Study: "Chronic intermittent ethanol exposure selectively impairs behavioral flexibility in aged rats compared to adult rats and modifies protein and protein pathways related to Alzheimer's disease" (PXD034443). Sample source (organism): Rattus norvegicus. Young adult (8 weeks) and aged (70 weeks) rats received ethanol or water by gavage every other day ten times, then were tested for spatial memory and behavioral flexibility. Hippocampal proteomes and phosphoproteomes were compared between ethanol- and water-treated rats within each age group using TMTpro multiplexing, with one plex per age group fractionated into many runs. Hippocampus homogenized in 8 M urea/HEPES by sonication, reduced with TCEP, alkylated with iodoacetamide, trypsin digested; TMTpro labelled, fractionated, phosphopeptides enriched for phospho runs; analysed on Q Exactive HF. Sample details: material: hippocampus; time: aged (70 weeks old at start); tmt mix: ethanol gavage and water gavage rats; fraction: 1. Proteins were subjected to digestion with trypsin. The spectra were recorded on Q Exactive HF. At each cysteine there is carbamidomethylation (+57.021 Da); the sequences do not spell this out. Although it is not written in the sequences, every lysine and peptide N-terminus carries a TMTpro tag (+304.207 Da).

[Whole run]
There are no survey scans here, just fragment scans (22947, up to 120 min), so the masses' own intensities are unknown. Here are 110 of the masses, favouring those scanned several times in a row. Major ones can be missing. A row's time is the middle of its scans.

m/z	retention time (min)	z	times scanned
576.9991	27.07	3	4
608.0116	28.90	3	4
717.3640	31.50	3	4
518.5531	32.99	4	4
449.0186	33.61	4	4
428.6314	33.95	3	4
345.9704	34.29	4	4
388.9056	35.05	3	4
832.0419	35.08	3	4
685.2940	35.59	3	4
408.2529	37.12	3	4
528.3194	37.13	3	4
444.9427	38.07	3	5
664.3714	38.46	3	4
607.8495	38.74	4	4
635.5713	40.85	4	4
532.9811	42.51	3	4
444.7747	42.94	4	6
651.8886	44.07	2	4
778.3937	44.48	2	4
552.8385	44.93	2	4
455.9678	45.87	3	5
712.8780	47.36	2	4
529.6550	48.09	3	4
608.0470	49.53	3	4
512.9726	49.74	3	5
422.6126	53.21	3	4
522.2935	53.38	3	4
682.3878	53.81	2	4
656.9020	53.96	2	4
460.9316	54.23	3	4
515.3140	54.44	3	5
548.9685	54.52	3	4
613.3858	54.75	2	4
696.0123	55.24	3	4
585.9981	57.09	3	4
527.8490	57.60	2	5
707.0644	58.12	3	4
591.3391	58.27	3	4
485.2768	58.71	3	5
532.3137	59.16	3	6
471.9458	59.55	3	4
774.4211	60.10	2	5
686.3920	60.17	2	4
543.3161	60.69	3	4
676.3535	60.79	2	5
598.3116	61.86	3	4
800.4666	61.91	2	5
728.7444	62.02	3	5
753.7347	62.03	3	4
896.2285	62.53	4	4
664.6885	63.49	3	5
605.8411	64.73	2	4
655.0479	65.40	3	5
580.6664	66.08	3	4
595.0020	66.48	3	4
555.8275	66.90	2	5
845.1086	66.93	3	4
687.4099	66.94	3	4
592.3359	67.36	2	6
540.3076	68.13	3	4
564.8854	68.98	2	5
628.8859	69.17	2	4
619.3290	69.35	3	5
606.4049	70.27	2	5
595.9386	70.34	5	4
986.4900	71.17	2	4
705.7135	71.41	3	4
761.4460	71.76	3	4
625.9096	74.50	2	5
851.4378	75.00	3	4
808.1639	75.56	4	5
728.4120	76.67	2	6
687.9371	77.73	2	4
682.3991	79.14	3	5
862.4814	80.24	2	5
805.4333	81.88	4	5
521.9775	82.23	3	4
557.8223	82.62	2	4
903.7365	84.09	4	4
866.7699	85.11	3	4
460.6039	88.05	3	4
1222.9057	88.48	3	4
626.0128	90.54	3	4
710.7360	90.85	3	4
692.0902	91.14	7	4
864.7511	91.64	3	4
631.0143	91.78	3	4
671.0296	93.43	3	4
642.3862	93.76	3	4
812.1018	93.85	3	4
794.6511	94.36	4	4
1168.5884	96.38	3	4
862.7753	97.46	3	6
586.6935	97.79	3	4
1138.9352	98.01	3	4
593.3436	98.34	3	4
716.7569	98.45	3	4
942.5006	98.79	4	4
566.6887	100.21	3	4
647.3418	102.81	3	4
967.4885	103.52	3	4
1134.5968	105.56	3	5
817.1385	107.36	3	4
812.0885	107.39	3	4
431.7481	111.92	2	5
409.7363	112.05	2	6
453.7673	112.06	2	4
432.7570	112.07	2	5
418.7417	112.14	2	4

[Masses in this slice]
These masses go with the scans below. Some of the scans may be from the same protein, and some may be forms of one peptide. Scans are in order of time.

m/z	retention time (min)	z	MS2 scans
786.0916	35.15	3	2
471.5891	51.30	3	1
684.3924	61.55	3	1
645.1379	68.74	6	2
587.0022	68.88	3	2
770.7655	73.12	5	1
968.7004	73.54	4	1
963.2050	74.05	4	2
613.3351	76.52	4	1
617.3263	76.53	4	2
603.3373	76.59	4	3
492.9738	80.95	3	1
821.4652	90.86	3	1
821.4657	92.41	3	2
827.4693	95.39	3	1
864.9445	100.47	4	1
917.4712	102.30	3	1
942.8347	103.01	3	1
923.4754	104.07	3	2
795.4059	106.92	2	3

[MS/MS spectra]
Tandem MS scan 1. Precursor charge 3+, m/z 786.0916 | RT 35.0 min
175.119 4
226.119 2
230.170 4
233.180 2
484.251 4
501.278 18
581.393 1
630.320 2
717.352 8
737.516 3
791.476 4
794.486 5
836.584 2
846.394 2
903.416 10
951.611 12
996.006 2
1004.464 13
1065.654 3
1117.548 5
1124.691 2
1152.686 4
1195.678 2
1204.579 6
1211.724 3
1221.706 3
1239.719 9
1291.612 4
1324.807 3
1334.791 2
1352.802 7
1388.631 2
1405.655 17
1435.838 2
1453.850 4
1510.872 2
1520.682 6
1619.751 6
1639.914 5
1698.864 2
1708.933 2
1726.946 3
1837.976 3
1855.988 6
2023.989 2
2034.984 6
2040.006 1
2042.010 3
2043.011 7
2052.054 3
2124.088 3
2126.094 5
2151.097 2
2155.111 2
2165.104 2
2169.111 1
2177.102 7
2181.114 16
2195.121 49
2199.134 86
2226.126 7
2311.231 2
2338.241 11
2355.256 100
First choice: KVDNSSLTGESEPQTR
Estimated probability: 99%
Interpreted peaks: 175.119 (y1) | 501.278 (y4) | 630.320 (y5) | 717.352 (y6) | 846.394 (y7) | 903.416 (y8) | 1004.464 (y9) | 1117.548 (y10) | 1204.579 (y11) | 1291.612 (y12) | 1405.655 (y13) | 1520.682 (y14) | 1619.751 (y15) | 737.516 (b1) | 836.584 (b2) | 951.611 (b3) | 1065.654 (b4) | 1152.686 (b5) | 1239.719 (b6) | 1352.802 (b7) | 1453.850 (b8) | 1510.872 (b9) | 1639.914 (b10) | 1726.946 (b11) | 1855.988 (b12) | 484.251 (y4-NH3) | 1388.631 (y13-NH3) | 1221.706 (b6-H2O) | 1334.791 (b7-H2O) | 1435.838 (b8-H2O) | 1708.933 (b11-H2O) | 1837.976 (b12-H2O) | 2165.104 (b15-NH3) | 1124.691 (a5) | 1211.724 (a6) | 1324.807 (a7)

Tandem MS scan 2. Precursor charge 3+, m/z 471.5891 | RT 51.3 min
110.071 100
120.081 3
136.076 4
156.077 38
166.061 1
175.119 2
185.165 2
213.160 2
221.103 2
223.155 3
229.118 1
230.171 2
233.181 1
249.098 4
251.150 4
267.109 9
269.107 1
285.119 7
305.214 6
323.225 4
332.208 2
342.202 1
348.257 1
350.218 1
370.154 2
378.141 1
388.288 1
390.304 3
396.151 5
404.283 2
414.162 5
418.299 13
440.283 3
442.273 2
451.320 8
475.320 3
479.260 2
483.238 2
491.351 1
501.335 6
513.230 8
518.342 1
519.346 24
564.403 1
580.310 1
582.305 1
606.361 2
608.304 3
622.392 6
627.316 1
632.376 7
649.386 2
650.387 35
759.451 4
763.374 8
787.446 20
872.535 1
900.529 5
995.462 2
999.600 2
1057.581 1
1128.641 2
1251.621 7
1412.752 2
First choice: LTMHLVEEH
Estimated probability: 99%
Interpreted peaks: 156.077 (y1) | 285.119 (y2) | 414.162 (y3) | 513.230 (y4) | 763.374 (y6) | 995.462 (y8) | 418.299 (b1) | 519.346 (b2) | 650.387 (b3) | 787.446 (b4) | 900.529 (b5) | 999.600 (b6) | 1128.641 (b7) | 267.109 (y2-H2O) | 396.151 (y3-H2O) | 608.304 (y5-H2O) | 501.335 (b2-H2O) | 632.376 (b3-H2O) | 390.304 (a1) | 491.351 (a2) | 622.392 (a3) | 759.451 (a4) | 872.535 (a5) | 1412.752 (p) | 185.165 (int LV-CO) | 213.160 (int LV) | 223.155 (int HL-CO) | 229.118 (int VE) | 251.150 (int HL) | 269.107 (int MH) | 342.202 (int LVE) | 350.218 (int HLV) | 370.154 (int TMH) | 479.260 (int HLVE) | 483.238 (int TMHL) | 110.071 (H immonium) | 305.214 (tag ion)

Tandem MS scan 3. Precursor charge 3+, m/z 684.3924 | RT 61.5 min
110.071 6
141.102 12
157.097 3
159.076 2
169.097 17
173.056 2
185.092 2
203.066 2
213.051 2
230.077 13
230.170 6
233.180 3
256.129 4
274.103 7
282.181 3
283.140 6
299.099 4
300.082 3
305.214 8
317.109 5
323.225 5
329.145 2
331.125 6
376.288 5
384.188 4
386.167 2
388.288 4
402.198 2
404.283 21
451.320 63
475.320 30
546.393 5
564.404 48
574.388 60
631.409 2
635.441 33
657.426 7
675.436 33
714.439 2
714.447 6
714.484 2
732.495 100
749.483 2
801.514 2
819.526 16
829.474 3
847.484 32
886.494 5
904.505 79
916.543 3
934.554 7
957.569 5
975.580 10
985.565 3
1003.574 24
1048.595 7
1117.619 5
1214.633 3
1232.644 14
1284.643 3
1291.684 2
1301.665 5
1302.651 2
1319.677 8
First choice: VAVTGDGVNDSPALK
Estimated probability: 99%
Interpreted peaks: 451.320 (y1) | 564.404 (y2) | 635.441 (y3) | 732.495 (y4) | 819.526 (y5) | 934.554 (y6) | 1048.595 (y7) | 404.283 (b1) | 475.320 (b2) | 574.388 (b3) | 675.436 (b4) | 847.484 (b6) | 904.505 (b7) | 1003.574 (b8) | 1117.619 (b9) | 1232.644 (b10) | 1319.677 (b11) | 714.484 (y4-H2O) | 801.514 (y5-H2O) | 916.543 (y6-H2O) | 657.426 (b4-H2O) | 714.447 (b5-H2O) | 829.474 (b6-H2O) | 886.494 (b7-H2O) | 985.565 (b8-H2O) | 1214.633 (b10-H2O) | 1301.665 (b11-H2O) | 1302.651 (b11-NH3) | 376.288 (a1) | 546.393 (a3) | 975.580 (a8) | 1291.684 (a11) | 141.102 (int PA-CO) | 157.097 (int GV) | 159.076 (int TG) | 169.097 (int PA) | 173.056 (int GD) | 185.092 (int SP) | 203.066 (int DS) | 230.077 (int ND) | 256.129 (int SPA) | 274.103 (int TGD) | 282.181 (int PAL) | 299.099 (int NDS-H2O) | 317.109 (int NDS) | 329.145 (int VND) | 331.125 (int TGDG) | 386.167 (int DGVN) | 305.214 (tag ion)

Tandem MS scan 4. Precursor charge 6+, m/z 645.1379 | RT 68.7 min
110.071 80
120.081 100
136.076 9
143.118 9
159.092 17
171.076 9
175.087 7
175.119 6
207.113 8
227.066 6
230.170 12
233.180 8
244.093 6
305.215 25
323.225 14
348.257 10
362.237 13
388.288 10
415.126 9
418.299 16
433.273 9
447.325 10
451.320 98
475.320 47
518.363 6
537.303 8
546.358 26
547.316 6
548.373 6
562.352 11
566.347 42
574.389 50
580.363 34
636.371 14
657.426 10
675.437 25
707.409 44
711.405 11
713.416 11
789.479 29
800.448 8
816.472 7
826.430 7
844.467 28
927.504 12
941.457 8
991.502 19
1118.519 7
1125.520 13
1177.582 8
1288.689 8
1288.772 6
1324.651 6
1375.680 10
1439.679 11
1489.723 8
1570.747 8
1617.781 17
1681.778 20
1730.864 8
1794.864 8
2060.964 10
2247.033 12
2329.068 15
First choice: MTVAHM[Oxidation]WFDNQIHEADTTEDQSGTSFDK
Estimated probability: 99%
Interpreted peaks: 451.320 (y1) | 566.347 (y2) | 713.416 (y3) | 800.448 (y4) | 537.303 (b2) | 636.371 (b3) | 707.409 (b4) | 844.467 (b5) | 991.502 (b6) | 1177.582 (b7) | 1324.651 (b8) | 1439.679 (b9) | 1681.778 (b11) | 1794.864 (b12) | 2060.964 (b14) | 2247.033 (b16) | 927.504 (b6-CH4SO) | 1375.680 (b9-CH4SO) | 1489.723 (b10-CH4SO) | 1617.781 (b11-CH4SO) | 1730.864 (b12-CH4SO) | 816.472 (a5) | 244.093 (int DQ) | 110.071 (H immonium) | 120.081 (F immonium) | 159.092 (W immonium) | 305.215 (tag ion)

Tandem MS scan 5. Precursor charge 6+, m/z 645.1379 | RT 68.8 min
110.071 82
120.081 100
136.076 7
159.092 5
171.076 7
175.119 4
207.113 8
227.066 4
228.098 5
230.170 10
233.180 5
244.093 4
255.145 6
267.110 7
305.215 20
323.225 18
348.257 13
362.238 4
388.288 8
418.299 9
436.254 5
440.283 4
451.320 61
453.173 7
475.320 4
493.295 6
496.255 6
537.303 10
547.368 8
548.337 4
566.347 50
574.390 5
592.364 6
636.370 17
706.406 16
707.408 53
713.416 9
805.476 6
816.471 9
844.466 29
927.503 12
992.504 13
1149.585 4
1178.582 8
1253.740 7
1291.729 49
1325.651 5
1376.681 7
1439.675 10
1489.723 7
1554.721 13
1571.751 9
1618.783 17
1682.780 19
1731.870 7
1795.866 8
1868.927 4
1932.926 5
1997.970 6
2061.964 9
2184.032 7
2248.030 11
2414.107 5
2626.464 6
Same precursor as scan 4 and at about the same time. Recurring here: that scan's b2, b3, b4, b5, b9, y1, y2 and y3.
First choice: MTVAHM[Oxidation]WFDNQIHEADTTEDQSGTSFDK
Estimated probability: 90%
Interpreted peaks: 451.320 (y1) | 566.347 (y2) | 713.416 (y3) | 436.254 (b1) | 537.303 (b2) | 636.370 (b3) | 707.408 (b4) | 844.466 (b5) | 496.255 (b6 2+) | 1439.675 (b9) | 548.337 (y2-H2O) | 927.503 (b6-CH4SO) | 1489.723 (b10-CH4SO) | 816.471 (a5) | 244.093 (int DQ) | 267.110 (int HE) | 453.173 (int HEAD) | 110.071 (H immonium) | 120.081 (F immonium) | 159.092 (W immonium) | 305.215 (tag ion)

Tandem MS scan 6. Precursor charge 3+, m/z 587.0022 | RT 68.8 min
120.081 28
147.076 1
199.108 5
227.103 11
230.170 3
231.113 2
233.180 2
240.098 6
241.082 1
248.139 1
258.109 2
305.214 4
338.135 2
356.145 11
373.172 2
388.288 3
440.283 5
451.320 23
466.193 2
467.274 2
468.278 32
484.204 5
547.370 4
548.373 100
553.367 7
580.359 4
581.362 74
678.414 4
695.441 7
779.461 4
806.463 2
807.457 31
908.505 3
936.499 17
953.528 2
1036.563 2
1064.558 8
First choice: YLPEEQFPK
Estimated probability: 99%
Interpreted peaks: 451.320 (y1) | 548.373 (y2) | 695.441 (y3) | 468.278 (b1) | 581.362 (b2) | 678.414 (b3) | 807.457 (b4) | 936.499 (b5) | 1064.558 (b6) | 440.283 (a1) | 553.367 (a2) | 779.461 (a4) | 908.505 (a5) | 1036.563 (a6) | 199.108 (int PE-CO) | 227.103 (int PE) | 240.098 (int EQ-H2O) | 258.109 (int EQ) | 338.135 (int PEE-H2O) | 356.145 (int PEE) | 484.204 (int PEEQ) | 120.081 (F immonium) | 305.214 (tag ion)

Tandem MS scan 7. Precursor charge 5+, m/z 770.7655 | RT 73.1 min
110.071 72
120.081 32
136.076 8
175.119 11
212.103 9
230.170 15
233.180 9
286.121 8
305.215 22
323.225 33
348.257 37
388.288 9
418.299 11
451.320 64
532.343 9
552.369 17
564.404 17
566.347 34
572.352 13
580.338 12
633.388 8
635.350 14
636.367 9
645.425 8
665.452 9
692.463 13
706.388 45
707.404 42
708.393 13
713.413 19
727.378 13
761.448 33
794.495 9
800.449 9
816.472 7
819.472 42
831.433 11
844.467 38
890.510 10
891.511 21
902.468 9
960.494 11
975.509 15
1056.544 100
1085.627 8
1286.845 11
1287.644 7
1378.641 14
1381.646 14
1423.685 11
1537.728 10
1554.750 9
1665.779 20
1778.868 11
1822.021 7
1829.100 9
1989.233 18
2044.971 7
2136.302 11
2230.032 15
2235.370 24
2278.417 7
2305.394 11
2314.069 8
Compared with scan 4, this peptide measures about 15.99 Da lighter. The peaks in common include that scan's b3, b4, b5, y1, y2, y3 and y4. Shifted by that mass: that scan's b6 to 975.509, b9 to 1423.685, b11 to 1665.779, b12 to 1778.868, b14 to 2044.971.
First choice: MTVAHMWFDNQIHEADTTEDQSGTSFDK
Estimated probability: 90%
Interpreted peaks: 451.320 (y1) | 566.347 (y2) | 713.413 (y3) | 800.449 (y4) | 636.367 (b3) | 707.404 (b4) | 844.467 (b5) | 975.509 (b6) | 1423.685 (b9) | 1537.728 (b10) | 1665.779 (b11) | 1778.868 (b12) | 2044.971 (b14) | 2314.069 (b17-H2O) | 816.472 (a5) | 110.071 (H immonium) | 120.081 (F immonium) | 305.215 (tag ion)
Further peaks fit a co-eluting peptide: CIGAIAMTEPGAGSDLQGVR (3+, m/z 769.73): 175.119 (y1) | 572.352 (y5) | 635.350 (b3) | 706.388 (b4) | 819.472 (b5) | 831.433 (y8) | 890.510 (b6) | 902.468 (y9) | 1056.544 (y11)

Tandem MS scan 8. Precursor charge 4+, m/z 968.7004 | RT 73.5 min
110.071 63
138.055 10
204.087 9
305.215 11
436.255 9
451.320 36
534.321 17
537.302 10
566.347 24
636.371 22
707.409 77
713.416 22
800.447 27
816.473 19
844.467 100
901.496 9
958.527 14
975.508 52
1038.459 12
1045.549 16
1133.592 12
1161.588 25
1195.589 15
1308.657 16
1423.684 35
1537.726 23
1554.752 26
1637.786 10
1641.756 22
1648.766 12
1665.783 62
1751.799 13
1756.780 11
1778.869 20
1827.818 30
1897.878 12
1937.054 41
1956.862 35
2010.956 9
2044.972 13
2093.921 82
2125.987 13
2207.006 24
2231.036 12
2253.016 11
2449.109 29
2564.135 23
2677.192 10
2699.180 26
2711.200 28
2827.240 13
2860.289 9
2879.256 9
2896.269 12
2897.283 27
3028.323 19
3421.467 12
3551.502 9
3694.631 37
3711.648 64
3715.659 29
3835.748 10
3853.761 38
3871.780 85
Compared with scan 7, this peptide measures about 21.98 Da heavier. Recurring here: scan 7's b10, b11, b12, b14, y1, y2, y3 and y4.
First choice: MTVAHMWFDNQIHEADTTEDQSGTSFDK, carrying a sodium ion in place of a proton (+21.982 Da) at an undetermined site
Estimated probability: 90%
Interpreted peaks: 451.320 (y1) | 566.347 (y2) | 713.416 (y3) | 800.447 (y4) | 901.496 (y5) | 1045.549 (y7) | 1641.756 (y12) | 1756.780 (y13) | 1827.818 (y14) | 1956.862 (y15) | 2093.921 (y16) | 2207.006 (y17) | 2449.109 (y19) | 2564.135 (y20) | 2711.200 (y21) | 2897.283 (y22) | 3028.323 (y23) | 436.255 (b1) | 537.302 (b2) | 636.371 (b3) | 707.409 (b4) | 844.467 (b5) | 975.508 (b6) | 1161.588 (b7) | 1308.657 (b8) | 1423.684 (b9) | 1537.726 (b10) | 1665.783 (b11) | 1778.869 (b12) | 2044.972 (b14) | 2231.036 (b16) | 2699.180 (b20) | 2827.240 (b21) | 3421.467 (b27) | 1038.459 (y16-H2O 2+) | 2879.256 (y22-H2O) | 1648.766 (b11-NH3) | 2896.269 (b22-H2O) | 816.473 (a5) | 1133.592 (a7) | 1637.786 (a11) | 3871.780 (p) | 110.071 (H immonium) | 305.215 (tag ion)

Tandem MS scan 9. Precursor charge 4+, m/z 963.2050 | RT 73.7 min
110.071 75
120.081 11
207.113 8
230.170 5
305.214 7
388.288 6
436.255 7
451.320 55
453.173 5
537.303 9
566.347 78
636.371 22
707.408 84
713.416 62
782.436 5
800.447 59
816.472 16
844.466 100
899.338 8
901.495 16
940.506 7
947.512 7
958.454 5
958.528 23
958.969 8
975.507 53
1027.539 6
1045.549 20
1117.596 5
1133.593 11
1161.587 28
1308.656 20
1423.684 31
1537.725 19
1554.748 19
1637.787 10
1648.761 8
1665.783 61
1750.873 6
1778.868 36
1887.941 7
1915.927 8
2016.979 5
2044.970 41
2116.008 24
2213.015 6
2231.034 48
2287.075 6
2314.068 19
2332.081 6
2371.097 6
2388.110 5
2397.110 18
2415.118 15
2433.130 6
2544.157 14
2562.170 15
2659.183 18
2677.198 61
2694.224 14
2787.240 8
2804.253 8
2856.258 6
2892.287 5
Same neutral mass as scan 7, at another charge. The peaks in common include scan 7's b10, b11, b12, b14, y1, y2, y3 and y4.
First choice: MTVAHMWFDNQIHEADTTEDQSGTSFDK
Estimated probability: 99%
Interpreted peaks: 451.320 (y1) | 566.347 (y2) | 713.416 (y3) | 800.447 (y4) | 901.495 (y5) | 1045.549 (y7) | 436.255 (b1) | 537.303 (b2) | 636.371 (b3) | 707.408 (b4) | 844.466 (b5) | 975.507 (b6) | 1161.587 (b7) | 1308.656 (b8) | 1423.684 (b9) | 1537.725 (b10) | 1665.783 (b11) | 1778.868 (b12) | 1915.927 (b13) | 2044.970 (b14) | 2116.008 (b15) | 2231.034 (b16) | 2332.081 (b17) | 2433.130 (b18) | 2562.170 (b19) | 2677.198 (b20) | 2892.287 (b22) | 782.436 (y4-H2O) | 940.506 (y6-H2O) | 1027.539 (y7-H2O) | 1648.761 (b11-NH3) | 2213.015 (b16-H2O) | 2314.068 (b17-H2O) | 2415.118 (b18-H2O) | 2544.157 (b19-H2O) | 2659.183 (b20-H2O) | 2787.240 (b21-H2O) | 816.472 (a5) | 947.512 (a6) | 1133.593 (a7) | 1637.787 (a11) | 1750.873 (a12) | 1887.941 (a13) | 2016.979 (a14) | 453.173 (int HEAD) | 110.071 (H immonium) | 120.081 (F immonium) | 305.214 (tag ion)

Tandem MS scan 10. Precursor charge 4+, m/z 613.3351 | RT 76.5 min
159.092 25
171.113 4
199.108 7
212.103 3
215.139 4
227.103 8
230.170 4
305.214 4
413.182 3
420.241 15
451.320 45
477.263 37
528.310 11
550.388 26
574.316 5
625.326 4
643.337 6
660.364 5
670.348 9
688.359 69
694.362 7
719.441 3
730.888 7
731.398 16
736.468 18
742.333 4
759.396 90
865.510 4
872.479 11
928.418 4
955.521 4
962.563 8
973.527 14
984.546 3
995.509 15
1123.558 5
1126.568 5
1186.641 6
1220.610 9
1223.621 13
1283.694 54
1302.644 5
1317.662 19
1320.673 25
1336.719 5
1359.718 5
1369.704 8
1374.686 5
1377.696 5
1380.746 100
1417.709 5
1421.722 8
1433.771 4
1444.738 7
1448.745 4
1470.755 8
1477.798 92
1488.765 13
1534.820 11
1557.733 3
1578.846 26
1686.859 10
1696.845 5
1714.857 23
First choice: no reliable match

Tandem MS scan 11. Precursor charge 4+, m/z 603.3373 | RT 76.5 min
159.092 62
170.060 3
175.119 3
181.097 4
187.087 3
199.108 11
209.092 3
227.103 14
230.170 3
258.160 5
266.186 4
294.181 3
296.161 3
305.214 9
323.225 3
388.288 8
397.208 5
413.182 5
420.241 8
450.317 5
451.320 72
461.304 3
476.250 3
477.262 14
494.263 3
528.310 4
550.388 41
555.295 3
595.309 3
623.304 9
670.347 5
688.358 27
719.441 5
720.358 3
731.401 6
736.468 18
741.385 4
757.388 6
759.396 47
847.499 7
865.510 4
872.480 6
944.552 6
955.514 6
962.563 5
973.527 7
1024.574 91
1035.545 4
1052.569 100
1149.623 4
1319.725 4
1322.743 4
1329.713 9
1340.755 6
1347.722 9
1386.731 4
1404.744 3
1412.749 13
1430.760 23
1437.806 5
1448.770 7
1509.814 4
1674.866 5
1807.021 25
First choice: DGPNALTPPPT[Dehydrated]TPEWVK
Estimated probability: 75%
Alternative assignments: DGPNALTPPPTT[Dehydrated]PEWVK (10%)
Positional isomers that this scan does not fully resolve.
Interpreted peaks for the first candidate: 451.320 (y1) | 550.388 (y2) | 736.468 (y3) | 865.510 (y4) | 962.563 (y5) | 1340.755 (y9) | 1437.806 (y10) | 420.241 (b1) | 477.262 (b2) | 688.358 (b4) | 759.396 (b5) | 872.480 (b6) | 973.527 (b7) | 1347.722 (b11) | 1448.770 (b12) | 1674.866 (b14) | 719.441 (y3-NH3) | 847.499 (y4-H2O) | 944.552 (y5-H2O) | 1322.743 (y9-H2O) | 670.347 (b4-H2O) | 741.385 (b5-H2O) | 955.514 (b7-H2O) | 1052.569 (b8-H2O) | 1149.623 (b9-H2O) | 1329.713 (b11-H2O) | 1430.760 (b12-H2O) | 731.401 (a5) | 1319.725 (a11) | 181.097 (int PT[Dehydrated]) | 199.108 (int TP) | 209.092 (int PE-H2O) | 227.103 (int PE) | 296.161 (int TPP) | 413.182 (int PEW) | 476.250 (int PPPT[Dehydrated]T) | 159.092 (W immonium) | 305.214 (tag ion)

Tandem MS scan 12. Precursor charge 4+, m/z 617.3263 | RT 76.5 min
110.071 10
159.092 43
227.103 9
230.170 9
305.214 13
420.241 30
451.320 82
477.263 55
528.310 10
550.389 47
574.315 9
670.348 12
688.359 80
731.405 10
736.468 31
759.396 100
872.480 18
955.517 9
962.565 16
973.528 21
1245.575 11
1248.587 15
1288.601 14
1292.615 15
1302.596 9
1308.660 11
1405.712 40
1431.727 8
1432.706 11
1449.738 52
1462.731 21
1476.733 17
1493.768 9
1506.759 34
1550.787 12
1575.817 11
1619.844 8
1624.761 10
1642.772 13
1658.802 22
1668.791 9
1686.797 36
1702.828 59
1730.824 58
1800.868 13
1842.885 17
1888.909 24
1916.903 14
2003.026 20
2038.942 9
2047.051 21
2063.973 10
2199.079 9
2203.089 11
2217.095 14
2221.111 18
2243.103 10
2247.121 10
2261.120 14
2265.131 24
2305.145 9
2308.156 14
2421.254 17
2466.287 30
First choice: DGPNALTPPPTTPEWVK, carrying a calcium ion in place of two protons (+37.947 Da) at an undetermined site
Estimated probability: 90%
Interpreted peaks: 451.320 (y1) | 550.389 (y2) | 736.468 (y3) | 1493.768 (y10) | 2047.051 (y16) | 420.241 (b1) | 477.263 (b2) | 574.315 (b3) | 688.359 (b4) | 759.396 (b5) | 872.480 (b6) | 973.528 (b7) | 1730.824 (b14) | 1916.903 (b15) | 1476.733 (y10-NH3) | 670.348 (b4-H2O) | 955.517 (b7-H2O) | 731.405 (a5) | 1702.828 (a14) | 1888.909 (a15) | 2466.287 (p) | 159.092 (W immonium) | 305.214 (tag ion)

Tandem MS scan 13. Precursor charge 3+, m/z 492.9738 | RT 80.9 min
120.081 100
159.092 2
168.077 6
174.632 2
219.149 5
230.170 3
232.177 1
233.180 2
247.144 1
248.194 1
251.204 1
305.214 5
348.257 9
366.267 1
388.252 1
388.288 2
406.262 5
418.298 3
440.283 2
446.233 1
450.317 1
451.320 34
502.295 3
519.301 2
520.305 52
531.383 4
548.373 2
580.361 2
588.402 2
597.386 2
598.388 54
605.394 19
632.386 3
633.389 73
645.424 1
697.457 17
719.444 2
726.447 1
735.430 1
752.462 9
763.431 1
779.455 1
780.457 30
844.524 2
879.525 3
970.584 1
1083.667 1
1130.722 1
First choice: TNLFVFK
Estimated probability: 80%
Alternative assignments: TNIFVFK (20%)
Mass alone cannot separate the I and L versions.
Interpreted peaks for the first candidate: 451.320 (y1) | 598.388 (y2) | 697.457 (y3) | 844.524 (y4) | 406.262 (b1) | 520.305 (b2) | 633.389 (b3) | 780.457 (b4) | 879.525 (b5) | 502.295 (b2-H2O) | 763.431 (b4-NH3) | 605.394 (a3) | 752.462 (a4) | 219.149 (int FV-CO) | 247.144 (int FV) | 120.081 (F immonium) | 305.214 (tag ion)

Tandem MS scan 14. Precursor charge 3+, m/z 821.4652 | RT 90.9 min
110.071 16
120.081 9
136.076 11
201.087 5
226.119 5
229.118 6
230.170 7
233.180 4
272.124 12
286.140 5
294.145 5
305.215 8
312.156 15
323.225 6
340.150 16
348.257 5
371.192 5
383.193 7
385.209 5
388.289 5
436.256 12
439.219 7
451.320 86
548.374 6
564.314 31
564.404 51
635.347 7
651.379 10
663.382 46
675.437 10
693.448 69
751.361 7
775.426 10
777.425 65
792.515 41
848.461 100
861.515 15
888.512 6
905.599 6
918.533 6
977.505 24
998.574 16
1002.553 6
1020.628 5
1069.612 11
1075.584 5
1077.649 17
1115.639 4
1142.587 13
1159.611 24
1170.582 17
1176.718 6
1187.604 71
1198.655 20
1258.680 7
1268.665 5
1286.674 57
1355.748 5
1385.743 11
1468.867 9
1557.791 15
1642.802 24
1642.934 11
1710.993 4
First choice: MQVNAEE[Dehydrated]VVVGDLVEIK
Estimated probability: 85%
Interpreted peaks: 451.320 (y1) | 564.404 (y2) | 693.448 (y3) | 792.515 (y4) | 905.599 (y5) | 1020.628 (y6) | 1077.649 (y7) | 1176.718 (y8) | 436.256 (b1) | 564.314 (b2) | 663.382 (b3) | 777.425 (b4) | 848.461 (b5) | 977.505 (b6) | 1187.604 (b8) | 1286.674 (b9) | 1385.743 (b10) | 1557.791 (b12) | 675.437 (y3-H2O) | 1468.867 (y11-NH3) | 1170.582 (b8-NH3) | 1268.665 (b9-H2O) | 1159.611 (a8) | 1258.680 (a9) | 201.087 (int AE) | 229.118 (int DL) | 272.124 (int VGD) | 286.140 (int GDL) | 340.150 (int EE[Dehydrated]V) | 371.192 (int VVGD) | 385.209 (int VGDL) | 439.219 (int EE[Dehydrated]VV) | 305.215 (tag ion)

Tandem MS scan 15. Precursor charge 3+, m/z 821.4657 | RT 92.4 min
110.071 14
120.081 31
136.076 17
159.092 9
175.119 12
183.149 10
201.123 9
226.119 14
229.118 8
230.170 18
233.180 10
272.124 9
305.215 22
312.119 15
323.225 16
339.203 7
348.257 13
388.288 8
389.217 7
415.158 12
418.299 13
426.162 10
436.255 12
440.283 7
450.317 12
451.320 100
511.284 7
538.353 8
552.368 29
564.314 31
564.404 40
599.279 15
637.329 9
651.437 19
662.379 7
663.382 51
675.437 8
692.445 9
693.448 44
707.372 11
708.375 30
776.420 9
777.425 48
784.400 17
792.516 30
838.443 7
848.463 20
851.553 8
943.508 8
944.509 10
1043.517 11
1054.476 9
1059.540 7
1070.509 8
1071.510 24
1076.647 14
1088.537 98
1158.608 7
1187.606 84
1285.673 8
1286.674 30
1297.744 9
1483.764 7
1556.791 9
First choice: MQVNAE[Dehydrated]EVVVGDLVEIK
Estimated probability: 45%
Alternative assignments: MQVNAEE[Dehydrated]VVVGDLVEIK (45%)
Positional isomers that this scan does not fully resolve.
Interpreted peaks for the first candidate: 451.320 (y1) | 564.404 (y2) | 693.448 (y3) | 792.516 (y4) | 436.255 (b1) | 564.314 (b2) | 663.382 (b3) | 777.425 (b4) | 848.463 (b5) | 1088.537 (b7) | 1187.606 (b8) | 1286.674 (b9) | 675.437 (y3-H2O) | 1071.510 (b7-NH3) | 201.123 (int EV-CO) | 229.118 (int EV) | 272.124 (int VGD) | 312.119 (int AE[Dehydrated]E) | 426.162 (int NAE[Dehydrated]E) | 305.215 (tag ion)

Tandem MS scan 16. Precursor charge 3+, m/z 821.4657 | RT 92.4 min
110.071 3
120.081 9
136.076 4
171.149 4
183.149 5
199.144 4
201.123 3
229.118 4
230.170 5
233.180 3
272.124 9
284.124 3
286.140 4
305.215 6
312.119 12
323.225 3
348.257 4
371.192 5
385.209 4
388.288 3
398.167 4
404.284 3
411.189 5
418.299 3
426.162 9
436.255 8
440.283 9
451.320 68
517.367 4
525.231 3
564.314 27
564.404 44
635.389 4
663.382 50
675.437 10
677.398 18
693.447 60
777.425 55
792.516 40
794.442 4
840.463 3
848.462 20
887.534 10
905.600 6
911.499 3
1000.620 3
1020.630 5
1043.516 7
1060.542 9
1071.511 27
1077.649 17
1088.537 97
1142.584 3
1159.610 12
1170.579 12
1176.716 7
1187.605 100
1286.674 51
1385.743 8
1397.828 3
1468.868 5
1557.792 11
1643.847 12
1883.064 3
First choice: MQVNAEE[Dehydrated]VVVGDLVEIK
Estimated probability: 45%
Alternative assignments: MQVNAE[Dehydrated]EVVVGDLVEIK (45%)
Positional isomers that this scan does not fully resolve.
Interpreted peaks for the first candidate: 451.320 (y1) | 564.404 (y2) | 693.447 (y3) | 792.516 (y4) | 905.600 (y5) | 1020.630 (y6) | 1077.649 (y7) | 1176.716 (y8) | 436.255 (b1) | 564.314 (b2) | 663.382 (b3) | 777.425 (b4) | 848.462 (b5) | 1088.537 (b7) | 1187.605 (b8) | 1286.674 (b9) | 1385.743 (b10) | 1557.792 (b12) | 675.437 (y3-H2O) | 1468.868 (y11-NH3) | 1071.511 (b7-NH3) | 1170.579 (b8-NH3) | 635.389 (a3) | 1060.542 (a7) | 1159.610 (a8) | 171.149 (int VV-CO) | 199.144 (int VV) | 201.123 (int DL-CO) | 229.118 (int DL) | 272.124 (int VGD) | 286.140 (int GDL) | 312.119 (int AEE[Dehydrated]) | 371.192 (int VVGD) | 385.209 (int VGDL) | 411.189 (int AEE[Dehydrated]V) | 426.162 (int NAEE[Dehydrated]) | 305.215 (tag ion)

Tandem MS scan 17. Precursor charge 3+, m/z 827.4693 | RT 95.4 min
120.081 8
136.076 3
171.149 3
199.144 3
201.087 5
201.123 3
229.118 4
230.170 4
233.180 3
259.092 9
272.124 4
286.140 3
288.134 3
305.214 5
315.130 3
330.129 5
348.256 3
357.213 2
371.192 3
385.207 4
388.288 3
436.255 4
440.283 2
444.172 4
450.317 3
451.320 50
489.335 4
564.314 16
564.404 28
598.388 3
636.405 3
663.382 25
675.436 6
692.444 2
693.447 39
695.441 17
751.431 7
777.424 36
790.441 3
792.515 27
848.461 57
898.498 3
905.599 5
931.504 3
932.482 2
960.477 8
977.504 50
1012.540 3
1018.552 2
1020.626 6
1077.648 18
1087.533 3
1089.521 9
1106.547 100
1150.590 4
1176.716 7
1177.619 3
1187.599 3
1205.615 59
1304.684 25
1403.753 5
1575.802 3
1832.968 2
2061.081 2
Relative to scan 14, the neutral mass is about 18.01 Da heavier. Shared peaks include that scan's y1, y2, y3, y4, y5, y6, y7 and y8. Shifted by that mass: scan 14's b8 to 1205.615, b9 to 1304.684, b10 to 1403.753, b12 to 1575.802.
First choice: MQVNAEEVVVGDLVEIK
Estimated probability: 99%
Interpreted peaks: 451.320 (y1) | 564.404 (y2) | 693.447 (y3) | 792.515 (y4) | 905.599 (y5) | 1020.626 (y6) | 1077.648 (y7) | 1176.716 (y8) | 436.255 (b1) | 564.314 (b2) | 663.382 (b3) | 777.424 (b4) | 848.461 (b5) | 977.504 (b6) | 1106.547 (b7) | 1205.615 (b8) | 1304.684 (b9) | 1403.753 (b10) | 1575.802 (b12) | 675.436 (y3-H2O) | 960.477 (b6-NH3) | 1089.521 (b7-NH3) | 1187.599 (b8-H2O) | 1177.619 (a8) | 171.149 (int VV-CO) | 199.144 (int VV) | 201.087 (int AE) | 201.123 (int EV-CO) | 229.118 (int EV) | 259.092 (int EE) | 272.124 (int VGD) | 286.140 (int GDL) | 315.130 (int NAE) | 330.129 (int AEE) | 371.192 (int VVGD) | 385.207 (int VGDL) | 444.172 (int NAEE) | 305.214 (tag ion)
Further peaks fit a co-eluting peptide: ALFDFNGNDEEDLPFK (3+, m/z 827.09): 489.335 (b2) | 598.388 (y2) | 636.405 (b3) | 695.441 (y3) | 751.431 (b4) | 898.498 (b5) | 1012.540 (b6)

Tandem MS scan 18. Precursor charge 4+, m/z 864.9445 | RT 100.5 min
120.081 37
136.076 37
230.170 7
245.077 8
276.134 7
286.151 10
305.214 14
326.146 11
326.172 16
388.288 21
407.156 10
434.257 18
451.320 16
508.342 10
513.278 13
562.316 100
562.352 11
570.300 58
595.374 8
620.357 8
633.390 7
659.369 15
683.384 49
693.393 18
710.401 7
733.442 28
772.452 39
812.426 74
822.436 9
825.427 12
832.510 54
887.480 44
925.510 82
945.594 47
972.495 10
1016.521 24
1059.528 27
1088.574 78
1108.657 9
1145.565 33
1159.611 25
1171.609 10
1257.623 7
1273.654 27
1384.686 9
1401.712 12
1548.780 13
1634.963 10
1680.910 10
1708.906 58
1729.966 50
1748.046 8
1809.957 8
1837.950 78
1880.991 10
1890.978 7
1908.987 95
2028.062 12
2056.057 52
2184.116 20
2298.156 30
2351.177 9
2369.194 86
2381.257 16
First choice: EQPLDEEMKEAFQNAYLELGGLGE[Dehydrated]R
Estimated probability: 85%
Interpreted peaks: 286.151 (y2) | 513.278 (y5) | 570.300 (y6) | 683.384 (y7) | 812.426 (y8) | 925.510 (y9) | 1088.574 (y10) | 1159.611 (y11) | 1273.654 (y12) | 1401.712 (y13) | 1548.780 (y14) | 434.257 (b1) | 562.316 (b2) | 659.369 (b3) | 772.452 (b4) | 887.480 (b5) | 1016.521 (b6) | 1145.565 (b7) | 1708.906 (b9) | 1837.950 (b10) | 1908.987 (b11) | 2056.057 (b12) | 2184.116 (b13) | 2298.156 (b14) | 2369.194 (b15) | 326.146 (y3-NH3) | 1384.686 (y13-NH3) | 1890.978 (b11-H2O) | 2351.177 (b15-H2O) | 1257.623 (b16-H2O 2+) | 1680.910 (a9) | 1809.957 (a10) | 1880.991 (a11) | 2028.062 (a12) | 245.077 (int DE) | 276.134 (int FQ) | 326.172 (int PLD) | 562.352 (int KE) | 633.390 (int KEA) | 693.393 (int EMK) | 822.436 (int EEMK) | 120.081 (F immonium) | 136.076 (Y immonium) | 305.214 (tag ion)

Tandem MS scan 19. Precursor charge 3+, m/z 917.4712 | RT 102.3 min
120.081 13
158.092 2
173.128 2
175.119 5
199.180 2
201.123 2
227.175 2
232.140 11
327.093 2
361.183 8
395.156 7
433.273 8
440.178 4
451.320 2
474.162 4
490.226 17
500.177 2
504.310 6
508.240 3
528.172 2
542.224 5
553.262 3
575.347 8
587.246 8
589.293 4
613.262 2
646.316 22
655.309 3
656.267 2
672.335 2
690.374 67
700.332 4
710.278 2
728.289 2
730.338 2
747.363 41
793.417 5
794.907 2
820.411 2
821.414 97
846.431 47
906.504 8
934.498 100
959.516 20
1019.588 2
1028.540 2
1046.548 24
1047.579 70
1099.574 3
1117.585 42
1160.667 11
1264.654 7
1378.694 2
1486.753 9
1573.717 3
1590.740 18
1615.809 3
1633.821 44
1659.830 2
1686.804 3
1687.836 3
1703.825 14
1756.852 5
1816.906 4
First choice: QAADMILLD[Dehydrated]DNFASIVTGVEEGR
Estimated probability: 45%
Alternative assignments: QAADMILLDD[Dehydrated]NFASIVTGVEEGR (45%)
Positional isomers that this scan does not fully resolve.
Interpreted peaks for the first candidate: 175.119 (y1) | 232.140 (y2) | 361.183 (y3) | 490.226 (y4) | 589.293 (y5) | 646.316 (y6) | 747.363 (y7) | 846.431 (y8) | 959.516 (y9) | 1046.548 (y10) | 1117.585 (y11) | 1264.654 (y12) | 1378.694 (y13) | 1590.740 (y15) | 1703.825 (y16) | 1816.906 (y17) | 433.273 (b1) | 504.310 (b2) | 575.347 (b3) | 690.374 (b4) | 821.414 (b5) | 934.498 (b6) | 1047.579 (b7) | 1160.667 (b8) | 1486.753 (b11) | 1633.821 (b12) | 158.092 (y1-NH3) | 730.338 (y7-NH3) | 1028.540 (y10-H2O) | 1099.574 (y11-H2O) | 1573.717 (y15-NH3) | 1686.804 (y16-NH3) | 1615.809 (b12-H2O) | 1687.836 (b13-NH3) | 793.417 (a5) | 906.504 (a6) | 1019.588 (a7) | 173.128 (int SI-CO) | 199.180 (int IL-CO) | 201.123 (int SI) | 227.175 (int IL) | 327.093 (int D[Dehydrated]DN) | 440.178 (int LD[Dehydrated]DN) | 474.162 (int D[Dehydrated]DNF) | 120.081 (F immonium)

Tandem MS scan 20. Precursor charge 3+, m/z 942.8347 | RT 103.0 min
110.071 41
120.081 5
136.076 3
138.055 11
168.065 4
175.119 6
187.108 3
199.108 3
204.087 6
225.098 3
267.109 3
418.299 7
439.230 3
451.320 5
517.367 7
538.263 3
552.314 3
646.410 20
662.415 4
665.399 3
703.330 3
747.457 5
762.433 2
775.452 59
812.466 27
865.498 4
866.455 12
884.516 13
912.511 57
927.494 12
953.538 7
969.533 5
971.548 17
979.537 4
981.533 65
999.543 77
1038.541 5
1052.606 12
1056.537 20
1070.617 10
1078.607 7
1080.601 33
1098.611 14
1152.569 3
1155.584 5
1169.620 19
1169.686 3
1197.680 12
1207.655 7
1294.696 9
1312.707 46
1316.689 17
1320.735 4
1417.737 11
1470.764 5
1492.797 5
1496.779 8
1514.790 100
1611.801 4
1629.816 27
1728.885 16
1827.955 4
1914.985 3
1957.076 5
First choice: LVEEHSVVDPTFIEDFLLTYR
Estimated probability: 99%
Interpreted peaks: 175.119 (y1) | 439.230 (y3) | 552.314 (y4) | 665.399 (y5) | 812.466 (y6) | 927.494 (y7) | 1056.537 (y8) | 1169.620 (y9) | 1316.689 (y10) | 1417.737 (y11) | 1514.790 (y12) | 1629.816 (y13) | 1728.885 (y14) | 1827.955 (y15) | 1914.985 (y16) | 418.299 (b1) | 517.367 (b2) | 646.410 (b3) | 775.452 (b4) | 912.511 (b5) | 999.543 (b6) | 1098.611 (b7) | 1197.680 (b8) | 1312.707 (b9) | 1496.779 (y12-H2O) | 1611.801 (y13-H2O) | 981.533 (b6-H2O) | 1080.601 (b7-H2O) | 1294.696 (b9-H2O) | 1492.797 (b11-H2O) | 747.457 (a4) | 884.516 (a5) | 971.548 (a6) | 1070.617 (a7) | 1169.686 (a8) | 187.108 (int SV) | 199.108 (int PT) | 225.098 (int HS) | 267.109 (int EH) | 703.330 (int PTFIED) | 110.071 (H immonium) | 120.081 (F immonium) | 136.076 (Y immonium)

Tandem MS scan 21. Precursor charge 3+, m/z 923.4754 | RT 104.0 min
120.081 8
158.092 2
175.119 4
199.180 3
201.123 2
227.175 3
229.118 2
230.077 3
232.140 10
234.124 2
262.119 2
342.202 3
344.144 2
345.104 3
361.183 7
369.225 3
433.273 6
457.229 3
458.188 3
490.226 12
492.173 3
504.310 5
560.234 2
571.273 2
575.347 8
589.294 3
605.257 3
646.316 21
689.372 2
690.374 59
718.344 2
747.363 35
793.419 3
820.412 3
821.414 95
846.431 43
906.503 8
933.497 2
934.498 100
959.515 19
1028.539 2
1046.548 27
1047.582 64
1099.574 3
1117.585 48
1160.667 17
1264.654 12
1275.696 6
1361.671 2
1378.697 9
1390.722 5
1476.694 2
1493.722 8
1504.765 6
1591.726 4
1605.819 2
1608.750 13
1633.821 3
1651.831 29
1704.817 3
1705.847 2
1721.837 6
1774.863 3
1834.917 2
First choice: QAADMILLDDNFASIVTGVEEGR
Estimated probability: 99%
Interpreted peaks: 175.119 (y1) | 232.140 (y2) | 361.183 (y3) | 490.226 (y4) | 589.294 (y5) | 646.316 (y6) | 747.363 (y7) | 846.431 (y8) | 959.515 (y9) | 1046.548 (y10) | 1117.585 (y11) | 1264.654 (y12) | 1378.697 (y13) | 1493.722 (y14) | 1608.750 (y15) | 1721.837 (y16) | 1834.917 (y17) | 433.273 (b1) | 504.310 (b2) | 575.347 (b3) | 690.374 (b4) | 821.414 (b5) | 934.498 (b6) | 1047.582 (b7) | 1160.667 (b8) | 1275.696 (b9) | 1390.722 (b10) | 1504.765 (b11) | 1651.831 (b12) | 158.092 (y1-NH3) | 1028.539 (y10-H2O) | 1099.574 (y11-H2O) | 1361.671 (y13-NH3) | 1476.694 (y14-NH3) | 1591.726 (y15-NH3) | 1704.817 (y16-NH3) | 1633.821 (b12-H2O) | 1705.847 (b13-NH3) | 793.419 (a5) | 906.503 (a6) | 199.180 (int IL-CO) | 201.123 (int SI) | 227.175 (int IL) | 229.118 (int LD) | 230.077 (int DN) | 234.124 (int NF-CO) | 262.119 (int NF) | 342.202 (int LLD) | 344.144 (int LDD) | 345.104 (int DDN) | 457.229 (int LLDD) | 458.188 (int LDDN) | 492.173 (int DDNF) | 120.081 (F immonium)

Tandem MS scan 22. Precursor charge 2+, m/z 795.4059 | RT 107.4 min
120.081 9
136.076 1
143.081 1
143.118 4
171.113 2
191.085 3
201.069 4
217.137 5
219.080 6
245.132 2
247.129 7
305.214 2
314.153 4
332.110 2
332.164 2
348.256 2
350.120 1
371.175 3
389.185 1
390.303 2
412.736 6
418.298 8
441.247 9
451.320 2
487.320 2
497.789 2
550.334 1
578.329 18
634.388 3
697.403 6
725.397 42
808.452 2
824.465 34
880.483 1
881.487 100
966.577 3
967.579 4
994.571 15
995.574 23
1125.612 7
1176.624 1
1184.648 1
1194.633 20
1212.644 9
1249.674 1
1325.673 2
First choice: LCFVGLMSMID
Estimated probability: 99%
Interpreted peaks: 247.129 (y2) | 418.298 (b1) | 578.329 (b2) | 725.397 (b3) | 824.465 (b4) | 881.487 (b5) | 994.571 (b6) | 1125.612 (b7) | 1212.644 (b8) | 1194.633 (b8-H2O) | 1325.673 (b9-H2O) | 390.303 (a1) | 550.334 (a2) | 697.403 (a3) | 966.577 (a6) | 1184.648 (a8) | 143.118 (int GL-CO) | 171.113 (int GL) | 191.085 (int MS-CO) | 201.069 (int MS-H2O) | 217.137 (int LM-CO) | 219.080 (int MS) | 245.132 (int LM) | 314.153 (int LMS-H2O) | 332.110 (int MSM-H2O) | 332.164 (int LMS) | 350.120 (int MSM) | 389.185 (int GLMS) | 120.081 (F immonium) | 305.214 (tag ion) | 967.579 (a6 isotope)

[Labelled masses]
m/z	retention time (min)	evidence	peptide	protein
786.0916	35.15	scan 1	KVDNSSLTGESEPQTR	Atp1a3 (or a close relative)
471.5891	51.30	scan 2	LTMHLVEEH	Rapgef2
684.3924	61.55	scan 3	VAVTGDGVNDSPALK	Atp1a3 (or a close relative)
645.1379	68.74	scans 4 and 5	MTVAHM[Oxidation]WFDNQIHEADTTEDQSGTSFDK	Atp1a3
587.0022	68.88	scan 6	YLPEEQFPK	Atp1a3
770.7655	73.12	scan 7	MTVAHMWFDNQIHEADTTEDQSGTSFDK	Atp1a3
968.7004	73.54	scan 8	MTVAHMWFDNQIHEADTTEDQSGTSFDK plus a sodium ion in place of a proton (+21.982 Da), site not determined	Atp1a3
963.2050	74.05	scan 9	MTVAHMWFDNQIHEADTTEDQSGTSFDK	Atp1a3
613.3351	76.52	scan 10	not assigned	-
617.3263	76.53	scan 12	DGPNALTPPPTTPEWVK plus a calcium ion in place of two protons (+37.947 Da), site not determined	Atp1a3 (or a close relative)
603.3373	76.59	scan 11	DGPNALTPPPT[Dehydrated]TPEWVK (site uncertain)	Atp1a3 (or a close relative)
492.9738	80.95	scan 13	TNLFVFK (I or L uncertain)	Rapgef2
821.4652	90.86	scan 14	MQVNAEE[Dehydrated]VVVGDLVEIK	Atp1a3
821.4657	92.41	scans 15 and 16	MQVNAEE[Dehydrated]VVVGDLVEIK (site uncertain)	Atp1a3
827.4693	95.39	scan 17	MQVNAEEVVVGDLVEIK	Atp1a3
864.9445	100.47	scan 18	EQPLDEEMKEAFQNAYLELGGLGE[Dehydrated]R	Atp1a3
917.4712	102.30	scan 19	QAADMILLD[Dehydrated]DNFASIVTGVEEGR (site uncertain)	Atp1a3 (or a close relative)
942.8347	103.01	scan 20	LVEEHSVVDPTFIEDFLLTYR	Rapgef2
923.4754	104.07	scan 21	QAADMILLDDNFASIVTGVEEGR	Atp1a3 (or a close relative)
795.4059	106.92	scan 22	LCFVGLMSMID	Atp1a3 (or a close relative)

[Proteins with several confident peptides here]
- Scans 1, 3, 4, 5, 6, 7, 8, 9, 11, 12, 14, 15, 16, 17, 18, 19, 21 and 22: 9 peptides of Sodium/potassium-transporting ATPase subunit alpha-3 (Atp1a3, P06687). These scans cover residues 65-81, 168-184, 202-217, 376-403, 517-541, 549-557, 573-583, 702-716 and 734-756 of its 1013 residues. 5 of the peptides could also come from a close relative.
- Scans 2, 13 and 20: 3 peptides of Rap guanine nucleotide exchange factor 2 (Rapgef2, F1M386). These scans cover residues 279-303 and 465-471 of its 1496 residues.